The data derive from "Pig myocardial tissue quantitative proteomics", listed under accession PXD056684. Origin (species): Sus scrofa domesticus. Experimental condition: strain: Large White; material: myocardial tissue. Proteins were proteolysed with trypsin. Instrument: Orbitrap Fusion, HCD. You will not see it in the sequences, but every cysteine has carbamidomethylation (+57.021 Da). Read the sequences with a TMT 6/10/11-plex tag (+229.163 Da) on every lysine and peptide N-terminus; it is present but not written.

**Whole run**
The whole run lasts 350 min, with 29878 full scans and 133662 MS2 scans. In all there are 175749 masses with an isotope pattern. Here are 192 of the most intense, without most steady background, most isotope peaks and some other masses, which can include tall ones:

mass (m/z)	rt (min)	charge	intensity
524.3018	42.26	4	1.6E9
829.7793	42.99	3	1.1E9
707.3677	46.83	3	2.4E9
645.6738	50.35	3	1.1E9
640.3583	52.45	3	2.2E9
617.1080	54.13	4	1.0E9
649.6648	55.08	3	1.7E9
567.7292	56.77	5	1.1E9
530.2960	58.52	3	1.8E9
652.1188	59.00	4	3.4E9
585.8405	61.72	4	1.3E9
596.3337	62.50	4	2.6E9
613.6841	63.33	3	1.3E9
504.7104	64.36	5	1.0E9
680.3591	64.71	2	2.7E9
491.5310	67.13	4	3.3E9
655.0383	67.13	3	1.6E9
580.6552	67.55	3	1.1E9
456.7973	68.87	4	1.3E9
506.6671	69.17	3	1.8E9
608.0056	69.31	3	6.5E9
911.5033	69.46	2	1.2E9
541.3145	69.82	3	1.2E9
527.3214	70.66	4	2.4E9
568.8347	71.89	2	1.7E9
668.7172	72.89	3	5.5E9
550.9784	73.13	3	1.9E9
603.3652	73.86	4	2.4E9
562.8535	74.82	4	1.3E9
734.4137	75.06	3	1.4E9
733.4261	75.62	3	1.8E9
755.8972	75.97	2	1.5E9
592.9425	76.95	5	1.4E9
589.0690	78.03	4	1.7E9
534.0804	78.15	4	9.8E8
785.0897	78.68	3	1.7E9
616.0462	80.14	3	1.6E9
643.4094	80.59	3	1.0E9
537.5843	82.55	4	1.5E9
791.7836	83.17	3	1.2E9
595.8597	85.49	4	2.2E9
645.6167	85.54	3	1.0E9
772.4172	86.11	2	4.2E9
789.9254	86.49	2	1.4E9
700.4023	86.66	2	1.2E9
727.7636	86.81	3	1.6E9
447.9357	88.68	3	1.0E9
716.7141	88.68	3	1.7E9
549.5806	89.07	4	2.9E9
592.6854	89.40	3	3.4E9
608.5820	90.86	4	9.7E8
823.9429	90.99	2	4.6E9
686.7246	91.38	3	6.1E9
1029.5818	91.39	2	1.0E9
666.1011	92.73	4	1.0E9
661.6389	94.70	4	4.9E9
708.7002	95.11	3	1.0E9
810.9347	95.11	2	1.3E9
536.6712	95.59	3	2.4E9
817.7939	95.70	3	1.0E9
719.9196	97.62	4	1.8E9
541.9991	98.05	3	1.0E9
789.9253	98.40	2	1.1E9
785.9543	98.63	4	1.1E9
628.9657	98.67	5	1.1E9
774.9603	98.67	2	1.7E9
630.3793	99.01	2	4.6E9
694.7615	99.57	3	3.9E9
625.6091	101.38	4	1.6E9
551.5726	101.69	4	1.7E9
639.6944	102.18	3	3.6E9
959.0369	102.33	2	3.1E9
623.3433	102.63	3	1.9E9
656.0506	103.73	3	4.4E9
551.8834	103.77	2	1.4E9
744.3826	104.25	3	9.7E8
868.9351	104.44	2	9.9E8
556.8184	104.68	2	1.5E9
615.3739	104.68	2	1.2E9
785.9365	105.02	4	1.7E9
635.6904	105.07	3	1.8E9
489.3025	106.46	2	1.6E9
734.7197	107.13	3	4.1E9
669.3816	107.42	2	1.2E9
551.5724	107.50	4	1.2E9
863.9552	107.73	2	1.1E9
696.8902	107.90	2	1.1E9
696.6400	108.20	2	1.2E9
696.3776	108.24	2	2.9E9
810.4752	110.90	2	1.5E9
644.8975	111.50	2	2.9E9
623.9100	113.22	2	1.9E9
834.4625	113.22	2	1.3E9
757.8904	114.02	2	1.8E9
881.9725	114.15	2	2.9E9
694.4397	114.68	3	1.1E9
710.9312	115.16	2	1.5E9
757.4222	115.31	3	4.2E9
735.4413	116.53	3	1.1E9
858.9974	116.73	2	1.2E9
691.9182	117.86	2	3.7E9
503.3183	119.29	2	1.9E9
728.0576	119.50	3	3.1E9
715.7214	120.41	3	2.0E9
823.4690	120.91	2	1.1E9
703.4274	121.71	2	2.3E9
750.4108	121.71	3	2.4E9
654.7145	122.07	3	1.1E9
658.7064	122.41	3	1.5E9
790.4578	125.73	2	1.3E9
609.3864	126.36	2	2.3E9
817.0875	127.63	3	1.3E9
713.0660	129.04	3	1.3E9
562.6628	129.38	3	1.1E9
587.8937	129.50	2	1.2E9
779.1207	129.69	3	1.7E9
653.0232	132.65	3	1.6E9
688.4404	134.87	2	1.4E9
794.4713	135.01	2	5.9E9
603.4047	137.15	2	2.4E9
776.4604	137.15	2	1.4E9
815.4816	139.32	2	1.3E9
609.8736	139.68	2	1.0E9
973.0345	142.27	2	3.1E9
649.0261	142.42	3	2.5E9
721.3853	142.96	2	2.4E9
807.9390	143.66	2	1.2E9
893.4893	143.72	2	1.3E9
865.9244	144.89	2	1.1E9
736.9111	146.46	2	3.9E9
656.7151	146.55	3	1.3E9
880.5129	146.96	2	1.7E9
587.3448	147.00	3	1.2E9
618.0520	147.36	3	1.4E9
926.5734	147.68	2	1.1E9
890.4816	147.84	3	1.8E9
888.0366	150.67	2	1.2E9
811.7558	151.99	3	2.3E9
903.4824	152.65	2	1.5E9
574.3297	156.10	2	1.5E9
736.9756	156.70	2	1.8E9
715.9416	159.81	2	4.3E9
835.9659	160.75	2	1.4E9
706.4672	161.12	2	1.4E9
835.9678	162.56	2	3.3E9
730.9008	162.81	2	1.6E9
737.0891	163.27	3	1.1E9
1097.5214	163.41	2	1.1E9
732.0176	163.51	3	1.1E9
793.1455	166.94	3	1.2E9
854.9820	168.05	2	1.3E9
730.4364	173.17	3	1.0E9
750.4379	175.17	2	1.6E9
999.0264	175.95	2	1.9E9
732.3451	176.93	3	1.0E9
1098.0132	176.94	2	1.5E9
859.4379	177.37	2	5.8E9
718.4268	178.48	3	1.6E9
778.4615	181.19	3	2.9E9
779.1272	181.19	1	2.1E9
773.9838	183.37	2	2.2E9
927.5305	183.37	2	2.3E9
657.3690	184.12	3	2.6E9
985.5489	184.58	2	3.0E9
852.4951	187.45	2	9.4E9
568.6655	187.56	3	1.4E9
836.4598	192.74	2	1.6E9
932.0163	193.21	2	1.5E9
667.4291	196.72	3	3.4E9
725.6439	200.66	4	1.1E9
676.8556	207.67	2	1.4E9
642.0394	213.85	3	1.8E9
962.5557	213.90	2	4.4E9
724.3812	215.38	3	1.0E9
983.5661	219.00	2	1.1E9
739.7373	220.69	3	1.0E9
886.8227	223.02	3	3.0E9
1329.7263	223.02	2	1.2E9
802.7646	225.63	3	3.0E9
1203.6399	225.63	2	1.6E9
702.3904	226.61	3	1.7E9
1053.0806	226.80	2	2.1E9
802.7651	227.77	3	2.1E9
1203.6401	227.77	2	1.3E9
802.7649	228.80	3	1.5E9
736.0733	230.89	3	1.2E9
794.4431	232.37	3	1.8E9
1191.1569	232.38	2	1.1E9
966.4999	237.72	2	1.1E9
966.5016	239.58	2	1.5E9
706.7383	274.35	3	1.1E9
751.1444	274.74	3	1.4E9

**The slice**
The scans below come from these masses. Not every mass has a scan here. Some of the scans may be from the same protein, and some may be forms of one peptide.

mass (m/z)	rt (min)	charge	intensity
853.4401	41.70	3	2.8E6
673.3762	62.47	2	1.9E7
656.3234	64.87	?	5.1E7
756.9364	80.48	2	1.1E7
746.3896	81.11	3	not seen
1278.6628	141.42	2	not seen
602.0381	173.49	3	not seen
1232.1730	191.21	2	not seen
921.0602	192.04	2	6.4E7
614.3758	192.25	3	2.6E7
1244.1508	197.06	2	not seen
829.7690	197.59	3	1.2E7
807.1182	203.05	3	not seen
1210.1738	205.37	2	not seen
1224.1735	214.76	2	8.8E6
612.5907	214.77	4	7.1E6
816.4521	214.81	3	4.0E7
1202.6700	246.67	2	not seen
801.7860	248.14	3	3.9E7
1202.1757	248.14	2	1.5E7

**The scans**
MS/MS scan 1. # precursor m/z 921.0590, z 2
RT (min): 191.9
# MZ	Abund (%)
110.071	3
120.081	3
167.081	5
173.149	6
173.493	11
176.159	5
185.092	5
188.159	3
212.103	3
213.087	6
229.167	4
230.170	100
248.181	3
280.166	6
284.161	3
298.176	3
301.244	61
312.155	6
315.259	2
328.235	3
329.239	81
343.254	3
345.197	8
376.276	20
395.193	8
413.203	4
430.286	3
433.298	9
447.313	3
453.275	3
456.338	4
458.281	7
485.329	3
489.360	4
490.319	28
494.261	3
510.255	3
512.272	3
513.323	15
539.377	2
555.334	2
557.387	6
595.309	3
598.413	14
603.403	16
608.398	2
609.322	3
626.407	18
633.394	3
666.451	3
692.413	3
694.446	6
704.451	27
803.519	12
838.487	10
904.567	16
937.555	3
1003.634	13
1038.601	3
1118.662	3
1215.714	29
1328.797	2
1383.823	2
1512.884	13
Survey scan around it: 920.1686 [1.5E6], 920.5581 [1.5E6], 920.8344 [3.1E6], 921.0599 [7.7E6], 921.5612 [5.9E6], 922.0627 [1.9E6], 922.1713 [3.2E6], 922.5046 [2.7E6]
Best hit: VPSLPDVTVTLGGK (0.99)
Source protein: Cathepsin D (CTSD, P00795)
Marked peaks:
167.081  int(PS-18)
185.092  int(PS)
213.087  int(PD)
230.170  intact tag
280.166  int(PSL-18)
298.176  int(PSL)
301.244  a1
312.155  int(PDV)
329.239  b1
376.276  y1
413.203  int(SLPD)
433.298  y2
485.329  a3
490.319  y3
510.255  int(PSLPD)
512.272  int(PDVTV)
513.323  b3
598.413  a4
603.403  y4
608.398  b4-18
609.322  int(PSLPDV)
626.407  b4
704.451  y5
803.519  y6
838.487  b6
904.567  y7
937.555  b7
1003.634  y8
1038.601  b8
1118.662  y9
1215.714  y10
1328.797  y11
1512.884  y13

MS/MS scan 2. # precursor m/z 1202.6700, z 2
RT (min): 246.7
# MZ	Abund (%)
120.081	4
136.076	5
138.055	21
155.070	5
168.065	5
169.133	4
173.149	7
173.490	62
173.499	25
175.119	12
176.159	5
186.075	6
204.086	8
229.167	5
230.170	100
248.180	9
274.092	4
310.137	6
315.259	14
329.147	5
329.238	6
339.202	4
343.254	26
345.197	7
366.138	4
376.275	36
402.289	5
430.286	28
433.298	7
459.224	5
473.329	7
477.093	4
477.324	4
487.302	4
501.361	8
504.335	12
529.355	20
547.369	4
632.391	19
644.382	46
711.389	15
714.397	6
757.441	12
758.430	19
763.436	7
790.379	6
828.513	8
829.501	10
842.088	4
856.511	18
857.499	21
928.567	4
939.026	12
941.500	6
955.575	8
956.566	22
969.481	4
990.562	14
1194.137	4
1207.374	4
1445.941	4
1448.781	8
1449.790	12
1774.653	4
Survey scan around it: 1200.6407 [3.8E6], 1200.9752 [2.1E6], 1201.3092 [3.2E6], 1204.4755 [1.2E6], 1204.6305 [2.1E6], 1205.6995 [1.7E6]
Best hit: ISVN(deam)NVVPVFDNLMQQK (0.98)
Source protein: Cathepsin D (CTSD, P00795)
Marked peaks:
120.081  imm(F)
230.170  intact tag
315.259  a1
329.147  int(VN(deam)N)
343.254  b1
376.275  y1
402.289  a2
430.286  b2
459.224  int(PVFD)
501.361  a3
504.335  y2
529.355  b3
632.391  y3
644.382  b4
758.430  b5
763.436  y4
829.501  a6
857.499  b6
928.567  a7
956.566  b7
990.562  y6
1448.781  y10
1449.790  y10+i

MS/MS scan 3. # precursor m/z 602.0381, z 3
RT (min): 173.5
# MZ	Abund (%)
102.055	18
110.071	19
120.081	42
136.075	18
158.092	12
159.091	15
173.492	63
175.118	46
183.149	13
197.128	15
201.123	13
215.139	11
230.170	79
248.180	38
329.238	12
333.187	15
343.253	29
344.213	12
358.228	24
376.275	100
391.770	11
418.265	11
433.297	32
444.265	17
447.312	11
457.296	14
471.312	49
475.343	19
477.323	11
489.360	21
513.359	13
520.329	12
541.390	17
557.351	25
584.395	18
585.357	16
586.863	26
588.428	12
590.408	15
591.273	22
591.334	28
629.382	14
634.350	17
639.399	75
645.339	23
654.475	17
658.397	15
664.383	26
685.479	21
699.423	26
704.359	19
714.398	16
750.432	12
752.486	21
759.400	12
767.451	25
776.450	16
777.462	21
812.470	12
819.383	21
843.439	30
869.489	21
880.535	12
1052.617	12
Best hit: QLPALTALQTLHLR (0.99)
Source protein: Leucine-rich repeat flightless-interacting protein 1 (FLII, A0A0B8RTP4)
Marked peaks:
110.071  imm(H)
158.092  y1-17
175.118  y1
230.170  intact tag
358.228  b1
471.312  b2
639.399  b4
658.397  y12-18^2
750.432  y6-17
752.486  b5
767.451  y6
880.535  y7
1052.617  y9

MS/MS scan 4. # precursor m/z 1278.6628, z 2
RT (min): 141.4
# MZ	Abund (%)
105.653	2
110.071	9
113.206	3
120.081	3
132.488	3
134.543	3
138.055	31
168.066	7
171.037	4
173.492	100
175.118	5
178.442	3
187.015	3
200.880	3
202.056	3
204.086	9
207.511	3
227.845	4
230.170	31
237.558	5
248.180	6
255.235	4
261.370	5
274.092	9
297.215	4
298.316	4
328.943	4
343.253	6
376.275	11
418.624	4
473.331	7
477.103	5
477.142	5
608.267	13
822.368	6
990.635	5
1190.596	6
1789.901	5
Best hit: unassigned

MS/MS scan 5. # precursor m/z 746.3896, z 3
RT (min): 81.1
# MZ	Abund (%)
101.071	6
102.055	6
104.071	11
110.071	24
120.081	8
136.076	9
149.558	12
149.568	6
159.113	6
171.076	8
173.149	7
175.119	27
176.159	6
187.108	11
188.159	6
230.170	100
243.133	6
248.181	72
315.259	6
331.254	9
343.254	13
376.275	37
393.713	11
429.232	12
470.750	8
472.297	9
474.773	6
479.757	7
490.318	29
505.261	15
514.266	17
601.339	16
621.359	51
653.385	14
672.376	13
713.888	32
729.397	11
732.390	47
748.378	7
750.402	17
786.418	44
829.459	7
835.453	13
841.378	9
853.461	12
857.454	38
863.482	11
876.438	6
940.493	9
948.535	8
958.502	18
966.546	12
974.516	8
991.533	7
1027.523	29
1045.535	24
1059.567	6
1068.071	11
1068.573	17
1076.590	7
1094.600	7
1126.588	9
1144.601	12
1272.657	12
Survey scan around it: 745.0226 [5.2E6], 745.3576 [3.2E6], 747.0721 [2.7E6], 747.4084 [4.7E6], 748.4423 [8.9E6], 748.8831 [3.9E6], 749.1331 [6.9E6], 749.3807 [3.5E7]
Best hit: LEEAGGASAGQ(deam)REGCRK with an M+2 precursor (0.85) / LEEAGGASAGQREGCRK with an M+3 precursor (0.05)
The 1 Da shift has two readings: isotope or deamidation.
Source protein: Myosin-7B (MYH7B, A0A4X1T719)
Marked peaks under the best match:
102.055  imm(E)
230.170  intact tag
315.259  a1
343.254  b1
376.275  y1
472.297  b2
601.339  b3
672.376  b4
729.397  b5
786.418  b6
829.459  a7
857.454  b7

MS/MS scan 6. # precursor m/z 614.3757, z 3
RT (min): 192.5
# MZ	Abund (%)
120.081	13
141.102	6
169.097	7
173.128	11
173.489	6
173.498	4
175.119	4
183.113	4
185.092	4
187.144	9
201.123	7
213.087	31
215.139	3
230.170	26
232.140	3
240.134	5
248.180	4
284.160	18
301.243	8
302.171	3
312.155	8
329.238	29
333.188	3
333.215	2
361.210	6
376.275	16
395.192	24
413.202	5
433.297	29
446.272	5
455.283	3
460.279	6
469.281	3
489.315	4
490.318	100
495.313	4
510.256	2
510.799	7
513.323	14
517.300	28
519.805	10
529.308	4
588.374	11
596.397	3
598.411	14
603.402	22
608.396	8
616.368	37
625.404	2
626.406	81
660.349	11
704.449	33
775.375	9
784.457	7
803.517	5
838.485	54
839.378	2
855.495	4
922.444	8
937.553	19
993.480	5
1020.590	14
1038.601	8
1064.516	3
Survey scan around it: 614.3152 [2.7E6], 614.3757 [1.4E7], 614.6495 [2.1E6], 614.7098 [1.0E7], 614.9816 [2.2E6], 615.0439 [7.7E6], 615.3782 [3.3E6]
The same neutral mass as scan 1, in a different charge state. Shared peaks include scan 1's b7, b8, y1, y2, y3, y4, y5 and y6.
Best hit: VPSLPDVTVTLGGK (0.99)
Source protein: Cathepsin D (CTSD, P00795)
Marked peaks:
173.128  int(SL-28)
183.113  int(SL-18)
185.092  int(PS)
187.144  int(TL-28)
201.123  int(SL)
213.087  int(PD)
215.139  int(TL)
230.170  intact tag
284.160  int(TVT-18)
301.243  a1
302.171  int(TVT)
312.155  int(PDV)
329.238  b1
376.275  y1
413.202  int(SLPD)
433.297  y2
490.318  y3
495.313  b3-18
510.256  int(PSLPD)
513.323  b3
598.411  a4
603.402  y4
608.396  b4-18
626.406  b4
704.449  y5
803.517  y6
838.485  b6
937.553  b7
1020.590  b8-18
1038.601  b8
Probable second peptide in the scan: MVGVPAAFDMM(ox)LTGR, charge 3, m/z 614.31; its peaks: y1 175.119, y2 232.140, y3 333.188, y4 446.272, b2 460.279, b3 517.300, b4 616.368, b6 784.457, y7 839.378, b7 855.495

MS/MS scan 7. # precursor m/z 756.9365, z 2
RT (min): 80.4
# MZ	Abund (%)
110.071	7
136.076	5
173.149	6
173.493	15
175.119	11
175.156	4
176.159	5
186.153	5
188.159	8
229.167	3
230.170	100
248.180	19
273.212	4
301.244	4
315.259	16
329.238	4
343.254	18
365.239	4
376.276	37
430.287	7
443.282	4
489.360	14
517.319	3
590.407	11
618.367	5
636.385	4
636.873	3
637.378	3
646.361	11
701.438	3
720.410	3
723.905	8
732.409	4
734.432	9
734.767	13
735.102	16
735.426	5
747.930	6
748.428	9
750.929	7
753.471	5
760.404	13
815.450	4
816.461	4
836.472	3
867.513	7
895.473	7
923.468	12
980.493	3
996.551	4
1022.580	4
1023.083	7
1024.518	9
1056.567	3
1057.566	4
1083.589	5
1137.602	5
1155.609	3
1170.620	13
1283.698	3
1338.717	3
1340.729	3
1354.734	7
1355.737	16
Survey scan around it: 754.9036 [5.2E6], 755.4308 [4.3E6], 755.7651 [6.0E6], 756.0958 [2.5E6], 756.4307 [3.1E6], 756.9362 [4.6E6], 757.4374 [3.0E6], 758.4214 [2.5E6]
Best hit: LSSENYTLK (0.99)
Source protein: Cathepsin D (CTSD, P00795)
Marked peaks:
136.076  imm(Y)
230.170  intact tag
315.259  a1
343.254  b1
376.276  y1
430.287  b2
489.360  y2
517.319  b3
590.407  y3
618.367  a4
646.361  b4
732.409  a5
747.930  precursor-18^2
748.428  precursor-17^2
753.471  y4
760.404  b5
867.513  y5
895.473  a6
923.468  b6
996.551  y6
1024.518  b7
1083.589  y7
1137.602  b8
1170.620  y8

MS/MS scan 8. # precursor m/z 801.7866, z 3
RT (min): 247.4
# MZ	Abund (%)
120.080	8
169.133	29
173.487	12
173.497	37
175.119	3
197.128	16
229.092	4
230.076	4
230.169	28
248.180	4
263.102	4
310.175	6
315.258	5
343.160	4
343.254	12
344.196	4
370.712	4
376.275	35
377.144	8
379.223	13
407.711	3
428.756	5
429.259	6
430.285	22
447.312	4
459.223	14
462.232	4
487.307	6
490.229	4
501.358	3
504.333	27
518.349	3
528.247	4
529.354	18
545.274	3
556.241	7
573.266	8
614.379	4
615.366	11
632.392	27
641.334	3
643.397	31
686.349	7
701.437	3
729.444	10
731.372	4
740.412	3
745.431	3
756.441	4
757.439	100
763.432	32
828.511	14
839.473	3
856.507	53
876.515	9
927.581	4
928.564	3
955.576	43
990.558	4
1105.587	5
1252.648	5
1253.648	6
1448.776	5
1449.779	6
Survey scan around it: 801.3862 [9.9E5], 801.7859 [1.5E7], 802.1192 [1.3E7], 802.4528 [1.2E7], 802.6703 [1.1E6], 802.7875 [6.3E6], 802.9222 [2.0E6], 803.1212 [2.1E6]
Relative to scan 2, the neutral mass is about 0.99 Da lighter. Shared peaks include scan 2's b2, b3, y1, y2, y3, y4, y6 and y10. Moved by the same mass: that scan's b4 to 643.397, b5 to 757.439, b6 to 856.507, b7 to 955.576.
Best hit: ISVNNVVPVFDNLMQQK (0.99)
Source protein: Cathepsin D (CTSD, P00795)
Marked peaks:
120.080  imm(F)
169.133  int(VP-28)
197.128  int(VP)
229.092  int(NN)
230.076  int(DN)
230.169  intact tag
263.102  int(FD)
315.258  a1
343.160  int(DNL)
343.254  b1
344.196  int(PVF)
376.275  y1
377.144  int(FDN)
430.285  b2
459.223  int(PVFD)
487.307  y2-17
490.229  int(FDNL)
501.358  a3
504.333  y2
529.354  b3
573.266  int(PVFDN)
614.379  y3-18
615.366  y3-17
632.392  y3
643.397  b4
686.349  int(PVFDNL)
729.444  a5
740.412  b5-17
757.439  b5
763.432  y4
828.511  a6
856.507  b6
876.515  y5
927.581  a7
955.576  b7
990.558  y6
1105.587  y7
1252.648  y8
1253.648  y8+i
1448.776  y10
1449.779  y10+i

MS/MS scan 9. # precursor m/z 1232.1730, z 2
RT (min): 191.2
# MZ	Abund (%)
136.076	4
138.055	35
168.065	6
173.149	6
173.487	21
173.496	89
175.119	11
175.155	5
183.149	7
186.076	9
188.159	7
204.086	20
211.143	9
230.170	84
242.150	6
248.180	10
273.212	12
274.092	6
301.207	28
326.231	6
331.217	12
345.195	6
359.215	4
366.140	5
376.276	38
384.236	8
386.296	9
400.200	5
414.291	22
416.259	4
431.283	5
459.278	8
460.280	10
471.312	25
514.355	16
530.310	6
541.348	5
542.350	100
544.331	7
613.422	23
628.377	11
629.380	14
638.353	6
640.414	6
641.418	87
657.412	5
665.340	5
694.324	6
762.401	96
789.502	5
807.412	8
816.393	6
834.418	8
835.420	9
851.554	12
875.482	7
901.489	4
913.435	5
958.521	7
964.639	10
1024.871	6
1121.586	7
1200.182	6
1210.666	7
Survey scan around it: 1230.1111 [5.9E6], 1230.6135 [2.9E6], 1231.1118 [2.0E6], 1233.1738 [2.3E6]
Best hit: AIGAVPLIQGEYM(ox)IPCEK (0.99)
Source protein: Cathepsin D (CTSD, P00795)
Marked peaks:
136.076  imm(Y)
183.149  int(PL-28)
211.143  int(PL)
230.170  intact tag
242.150  int(IQ)
273.212  a1
301.207  b1
376.276  y1
386.296  a2
414.291  b2
471.312  b3
514.355  a4
542.350  b4
613.422  a5
638.353  int(PLIQGE)
641.418  b5
762.401  y4
851.554  b7
875.482  y5
958.521  y6-64
964.639  b8
1121.586  y7-64

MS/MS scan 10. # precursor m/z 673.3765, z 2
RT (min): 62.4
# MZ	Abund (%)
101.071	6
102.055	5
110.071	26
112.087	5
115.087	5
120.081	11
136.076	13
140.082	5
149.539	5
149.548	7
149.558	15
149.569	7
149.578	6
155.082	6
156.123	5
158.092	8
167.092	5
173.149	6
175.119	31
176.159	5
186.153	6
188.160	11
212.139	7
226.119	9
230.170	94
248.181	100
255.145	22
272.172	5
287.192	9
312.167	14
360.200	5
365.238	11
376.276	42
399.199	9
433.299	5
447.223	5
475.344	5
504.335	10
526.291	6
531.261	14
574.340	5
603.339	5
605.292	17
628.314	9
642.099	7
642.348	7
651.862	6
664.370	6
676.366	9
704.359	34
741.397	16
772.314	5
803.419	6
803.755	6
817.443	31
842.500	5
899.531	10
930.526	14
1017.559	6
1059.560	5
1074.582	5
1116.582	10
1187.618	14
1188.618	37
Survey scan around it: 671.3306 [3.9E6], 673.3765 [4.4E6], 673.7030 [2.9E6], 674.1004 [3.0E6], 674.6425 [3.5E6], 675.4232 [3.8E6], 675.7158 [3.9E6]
Best hit: GCGTVLLSGPR (0.99)
Source protein: Large ribosomal subunit protein eL18 (RPL18, Q95342)
Marked peaks:
112.087  imm(R-17)
158.092  y1-17
175.119  y1
230.170  intact tag
255.145  y2-17
272.172  y2
287.192  b1
312.167  y3-17
399.199  y4-17
447.223  b2
605.292  b4
664.370  precursor-18^2
676.366  a5
704.359  b5
817.443  b6
899.531  y9
930.526  b7
1017.559  b8
1059.560  y10
1074.582  b9
Probable second peptide in the scan: DADPLVM(ox)GAPGAPMDVHCHDANR, charge 4, m/z 673.56; its peaks: y3 360.200, b3 531.261, b4 628.314, b5 741.397, y6 772.314

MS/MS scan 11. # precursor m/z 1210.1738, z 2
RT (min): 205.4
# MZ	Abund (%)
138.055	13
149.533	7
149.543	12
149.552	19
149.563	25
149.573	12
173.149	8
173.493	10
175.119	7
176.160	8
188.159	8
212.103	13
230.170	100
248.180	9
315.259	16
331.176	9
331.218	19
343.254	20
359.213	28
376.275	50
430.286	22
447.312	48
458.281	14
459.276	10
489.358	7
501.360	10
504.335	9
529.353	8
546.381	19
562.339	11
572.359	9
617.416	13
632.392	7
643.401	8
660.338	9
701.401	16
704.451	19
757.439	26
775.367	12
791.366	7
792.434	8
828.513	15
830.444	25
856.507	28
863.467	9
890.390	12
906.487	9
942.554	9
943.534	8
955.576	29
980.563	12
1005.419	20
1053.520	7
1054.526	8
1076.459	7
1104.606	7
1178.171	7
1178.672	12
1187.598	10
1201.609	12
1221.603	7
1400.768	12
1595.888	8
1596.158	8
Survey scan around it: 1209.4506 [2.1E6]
Against scan 8, this peptide measures about 16.00 Da heavier. The peaks in common include that scan's b3, b4, b5, b6, b7, y1, y2 and y3.
Best hit: ISVNNVVPVFDNLM(ox)QQK (0.99)
Source protein: Cathepsin D (CTSD, P00795)
Marked peaks:
230.170  intact tag
315.259  a1
343.254  b1
376.275  y1
430.286  b2
501.360  a3
504.335  y2
529.353  b3
632.392  y3
643.401  b4
757.439  b5
828.513  a6
856.507  b6
942.554  y6-64
955.576  b7
1178.171  precursor-64^2
1178.672  precursor-64^2+i
1400.768  y10-64
Probable second peptide in the scan: TQLEELEDELQATEDAK, charge 2, m/z 1210.62; its peaks: y2 447.312, b2 459.276, y3 562.339, b3 572.359, b4 701.401, y5 792.434, b5 830.444, y6 863.467, b6 943.534, y8 1104.606, b8 1187.598

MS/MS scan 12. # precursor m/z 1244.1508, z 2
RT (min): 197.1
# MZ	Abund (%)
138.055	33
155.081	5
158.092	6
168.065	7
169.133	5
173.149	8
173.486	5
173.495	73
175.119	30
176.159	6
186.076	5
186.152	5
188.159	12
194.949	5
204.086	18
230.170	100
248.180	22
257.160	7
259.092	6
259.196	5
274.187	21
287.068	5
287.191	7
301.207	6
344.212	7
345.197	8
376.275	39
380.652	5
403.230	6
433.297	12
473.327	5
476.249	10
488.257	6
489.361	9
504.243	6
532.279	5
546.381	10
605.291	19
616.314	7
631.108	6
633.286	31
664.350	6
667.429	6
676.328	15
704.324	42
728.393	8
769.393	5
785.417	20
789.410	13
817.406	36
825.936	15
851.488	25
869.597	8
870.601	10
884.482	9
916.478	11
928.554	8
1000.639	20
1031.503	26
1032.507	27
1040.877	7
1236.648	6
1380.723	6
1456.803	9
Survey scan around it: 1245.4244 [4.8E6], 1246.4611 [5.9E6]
Best hit: GGCEAIVDTGTSLIVGPVEEVR (0.99)
Source protein: a variant or close relative of Cathepsin D (CTSD, P00795)
Marked peaks:
158.092  y1-17
175.119  y1
230.170  intact tag
257.160  y2-17
259.196  a1
274.187  y2
287.191  b1
344.212  b2
403.230  y3
476.249  a3
504.243  b3
605.291  a4
633.286  b4
676.328  a5
704.324  b5
728.393  y6
785.417  y7
789.410  a6
817.406  b6
884.482  y8
916.478  b7
1031.503  b8
1032.507  b8+i
1456.803  y14

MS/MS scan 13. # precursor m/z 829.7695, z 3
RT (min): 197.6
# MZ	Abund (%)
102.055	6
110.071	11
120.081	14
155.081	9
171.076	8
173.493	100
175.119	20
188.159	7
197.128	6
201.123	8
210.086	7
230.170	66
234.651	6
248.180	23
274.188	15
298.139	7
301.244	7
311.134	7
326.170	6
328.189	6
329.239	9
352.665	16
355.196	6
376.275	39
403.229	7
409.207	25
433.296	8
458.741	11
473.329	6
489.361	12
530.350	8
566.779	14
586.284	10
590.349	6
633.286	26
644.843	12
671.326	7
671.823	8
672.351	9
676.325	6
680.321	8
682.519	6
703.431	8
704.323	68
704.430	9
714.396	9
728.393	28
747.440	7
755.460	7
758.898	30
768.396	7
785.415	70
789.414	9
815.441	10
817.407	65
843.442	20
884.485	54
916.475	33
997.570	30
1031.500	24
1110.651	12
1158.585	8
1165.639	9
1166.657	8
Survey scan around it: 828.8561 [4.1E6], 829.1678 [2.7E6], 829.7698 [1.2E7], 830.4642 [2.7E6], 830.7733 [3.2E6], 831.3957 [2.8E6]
Same neutral mass as scan 12, in a different charge state. The peaks in common include scan 12's b7, b8, y1, y2, y3, y6, y7 and y8.
Best hit: GGCEAIVDTGTSLIVGPVEEVR (0.99)
Source protein: a variant or close relative of Cathepsin D (CTSD, P00795)
Marked peaks:
102.055  imm(E)
155.081  int(GP)
175.119  y1
197.128  int(PV)
201.123  int(SL)
230.170  intact tag
274.188  y2
326.170  int(PVE)
328.189  int(IVD)
403.229  y3
633.286  b4
676.325  a5
704.323  b5
728.393  y6
768.396  y7-17
785.415  y7
789.414  a6
817.407  b6
884.485  y8
916.475  b7
997.570  y9
1031.500  b8
1110.651  y10

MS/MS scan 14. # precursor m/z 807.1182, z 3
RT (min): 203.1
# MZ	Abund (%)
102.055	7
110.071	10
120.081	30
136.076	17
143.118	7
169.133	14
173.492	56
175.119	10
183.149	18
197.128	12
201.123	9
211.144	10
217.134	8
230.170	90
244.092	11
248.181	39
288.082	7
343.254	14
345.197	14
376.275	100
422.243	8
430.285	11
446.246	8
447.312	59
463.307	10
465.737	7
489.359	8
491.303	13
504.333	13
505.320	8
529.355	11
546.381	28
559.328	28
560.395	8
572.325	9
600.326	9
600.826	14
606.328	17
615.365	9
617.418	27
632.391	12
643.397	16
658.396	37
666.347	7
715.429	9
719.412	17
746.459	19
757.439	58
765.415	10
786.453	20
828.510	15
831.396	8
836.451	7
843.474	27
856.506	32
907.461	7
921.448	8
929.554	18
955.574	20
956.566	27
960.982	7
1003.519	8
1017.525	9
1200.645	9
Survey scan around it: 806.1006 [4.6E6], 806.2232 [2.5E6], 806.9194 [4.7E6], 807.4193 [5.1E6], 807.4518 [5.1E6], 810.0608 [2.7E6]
The same neutral mass as scan 11, in a different charge state, but 2 min earlier. Recurring here: that scan's b3, b4, b5, b6, b7, y1, y2 and y3.
Best hit: ISVNNVVPVFDNLM(ox)QQK (0.99)
Source protein: Cathepsin D (CTSD, P00795)
Marked peaks:
120.081  imm(F)
230.170  intact tag
343.254  b1
376.275  y1
430.285  b2
504.333  y2
529.355  b3
615.365  y3-17
632.391  y3
643.397  b4
715.429  y4-64
757.439  b5
828.510  a6
856.506  b6
955.574  b7
Probable second peptide in the scan: DTLVQGLNEAGDDLEAVAK, charge 3, m/z 806.10; its peaks: b2 446.246, y2 447.312, y3 546.381, b3 559.328, y4 617.418, b4 658.396, y5 746.459, b5 786.453, b6 843.474, b7 956.566

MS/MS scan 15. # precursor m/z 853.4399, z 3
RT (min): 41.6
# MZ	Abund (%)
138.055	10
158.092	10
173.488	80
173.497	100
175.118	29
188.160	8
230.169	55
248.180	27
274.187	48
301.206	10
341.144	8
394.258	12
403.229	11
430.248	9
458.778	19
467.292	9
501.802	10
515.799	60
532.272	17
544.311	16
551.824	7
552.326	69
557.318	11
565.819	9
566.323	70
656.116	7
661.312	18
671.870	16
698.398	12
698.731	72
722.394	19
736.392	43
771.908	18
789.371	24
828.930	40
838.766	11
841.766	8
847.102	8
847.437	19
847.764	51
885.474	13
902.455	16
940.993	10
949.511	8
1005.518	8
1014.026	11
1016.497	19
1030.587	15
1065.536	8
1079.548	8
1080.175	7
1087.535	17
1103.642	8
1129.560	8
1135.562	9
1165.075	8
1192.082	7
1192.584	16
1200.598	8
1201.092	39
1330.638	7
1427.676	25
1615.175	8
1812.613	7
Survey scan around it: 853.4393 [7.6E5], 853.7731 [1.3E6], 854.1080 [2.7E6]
Best hit: AEKENTPNEANLQEEEVR (0.99)
Source protein: RNA-binding protein with multiple splicing isoform X3 (A0A480HZ78)
Marked peaks:
158.092  y1-17
175.118  y1
230.169  intact tag
274.187  y2
301.206  b1
341.144  int(PNE)
394.258  b3^2
403.229  y3
430.248  b2
458.778  b4^2
515.799  b5^2
532.272  y4
557.318  b6-18^2
566.323  b6^2
661.312  y5
671.870  b8^2
736.392  b9^2
771.908  b10^2
789.371  y6
828.930  b11^2
847.437  precursor-18^3
847.764  precursor-17^3
885.474  b12^2
902.455  y7
940.993  b13-17^2
1005.518  b14-17^2
1014.026  b14^2
1016.497  y8
1030.587  b5
1087.535  y9
1129.560  y17^2
1427.676  y12

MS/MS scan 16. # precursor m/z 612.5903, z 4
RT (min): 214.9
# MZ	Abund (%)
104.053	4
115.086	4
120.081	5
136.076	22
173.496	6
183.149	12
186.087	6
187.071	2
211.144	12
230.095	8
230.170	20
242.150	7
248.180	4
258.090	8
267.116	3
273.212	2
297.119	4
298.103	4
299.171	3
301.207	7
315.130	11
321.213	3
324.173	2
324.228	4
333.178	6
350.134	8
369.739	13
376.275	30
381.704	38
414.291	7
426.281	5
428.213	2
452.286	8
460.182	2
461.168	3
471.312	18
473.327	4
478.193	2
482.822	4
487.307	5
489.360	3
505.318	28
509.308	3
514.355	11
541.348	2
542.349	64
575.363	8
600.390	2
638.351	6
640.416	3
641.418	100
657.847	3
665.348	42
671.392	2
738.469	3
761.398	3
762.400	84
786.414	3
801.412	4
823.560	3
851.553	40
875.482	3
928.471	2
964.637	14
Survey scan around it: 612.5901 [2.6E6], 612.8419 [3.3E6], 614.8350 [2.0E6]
Relative to scan 9, this peptide measures about 16.00 Da lighter. The peaks in common include scan 9's b3, b4, b5, b7, b8, y1, y4 and y5.
Best hit: AIGAVPLIQGEYMIPCEK (0.99)
Source protein: Cathepsin D (CTSD, P00795)
Marked peaks:
104.053  imm(M)
136.076  imm(Y)
183.149  int(PL-28)
186.087  int(QG)
187.071  int(GE)
211.144  int(PL)
230.095  int(PC-28)
230.170  intact tag
242.150  int(IQ)
258.090  int(PC)
273.212  a1
297.119  int(QGE-18)
299.171  int(IQG)
301.207  b1
315.130  int(QGE)
324.173  y3-18^2
324.228  int(PLI)
333.178  y3^2
350.134  int(GEY)
376.275  y1
381.704  y4^2
414.291  b2
428.213  int(IQGE)
452.286  int(PLIQ)
471.312  b3
478.193  int(QGEY)
487.307  y2-18
505.318  y2
509.308  int(PLIQG)
514.355  a4
542.349  b4
638.351  int(PLIQGE)
641.418  b5
665.348  y3
738.469  b6
762.400  y4
823.560  a7
851.553  b7
875.482  y5
964.637  b8

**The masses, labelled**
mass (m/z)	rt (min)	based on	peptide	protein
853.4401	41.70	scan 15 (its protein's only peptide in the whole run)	AEKENTPNEANLQEEEVR	RNA-binding protein with multiple splicing isoform X3 (A0A480HZ78) (rests on one peptide)
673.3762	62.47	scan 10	GCGTVLLSGPR	RPL18
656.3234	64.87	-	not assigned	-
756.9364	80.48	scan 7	LSSENYTLK	CTSD
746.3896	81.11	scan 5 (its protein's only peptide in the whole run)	LEEAGGASAGQ(deam)REGCRK with an M+2 precursor	MYH7B (rests on one peptide)
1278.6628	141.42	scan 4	not assigned	-
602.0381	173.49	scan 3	QLPALTALQTLHLR	FLII
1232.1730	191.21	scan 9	AIGAVPLIQGEYM(ox)IPCEK	CTSD
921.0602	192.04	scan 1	VPSLPDVTVTLGGK	CTSD
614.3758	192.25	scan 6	VPSLPDVTVTLGGK	CTSD
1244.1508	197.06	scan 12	GGCEAIVDTGTSLIVGPVEEVR	a variant or close relative of CTSD
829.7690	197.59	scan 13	GGCEAIVDTGTSLIVGPVEEVR	a variant or close relative of CTSD
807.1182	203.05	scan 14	ISVNNVVPVFDNLM(ox)QQK	CTSD
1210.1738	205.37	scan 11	ISVNNVVPVFDNLM(ox)QQK	CTSD
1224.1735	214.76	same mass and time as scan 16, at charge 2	AIGAVPLIQGEYMIPCEK	CTSD
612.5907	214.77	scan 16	AIGAVPLIQGEYMIPCEK	CTSD
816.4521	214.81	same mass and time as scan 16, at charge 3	AIGAVPLIQGEYMIPCEK	CTSD
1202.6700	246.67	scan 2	ISVN(deam)NVVPVFDNLMQQK	CTSD
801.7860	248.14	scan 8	ISVNNVVPVFDNLMQQK	CTSD
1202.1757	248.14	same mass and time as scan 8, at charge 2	ISVNNVVPVFDNLMQQK	CTSD

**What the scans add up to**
- Scans 1, 2, 6, 7, 8, 9, 11, 12, 13, 14 and 16: 5 peptides of Cathepsin D (CTSD, P00795) or of its close relatives.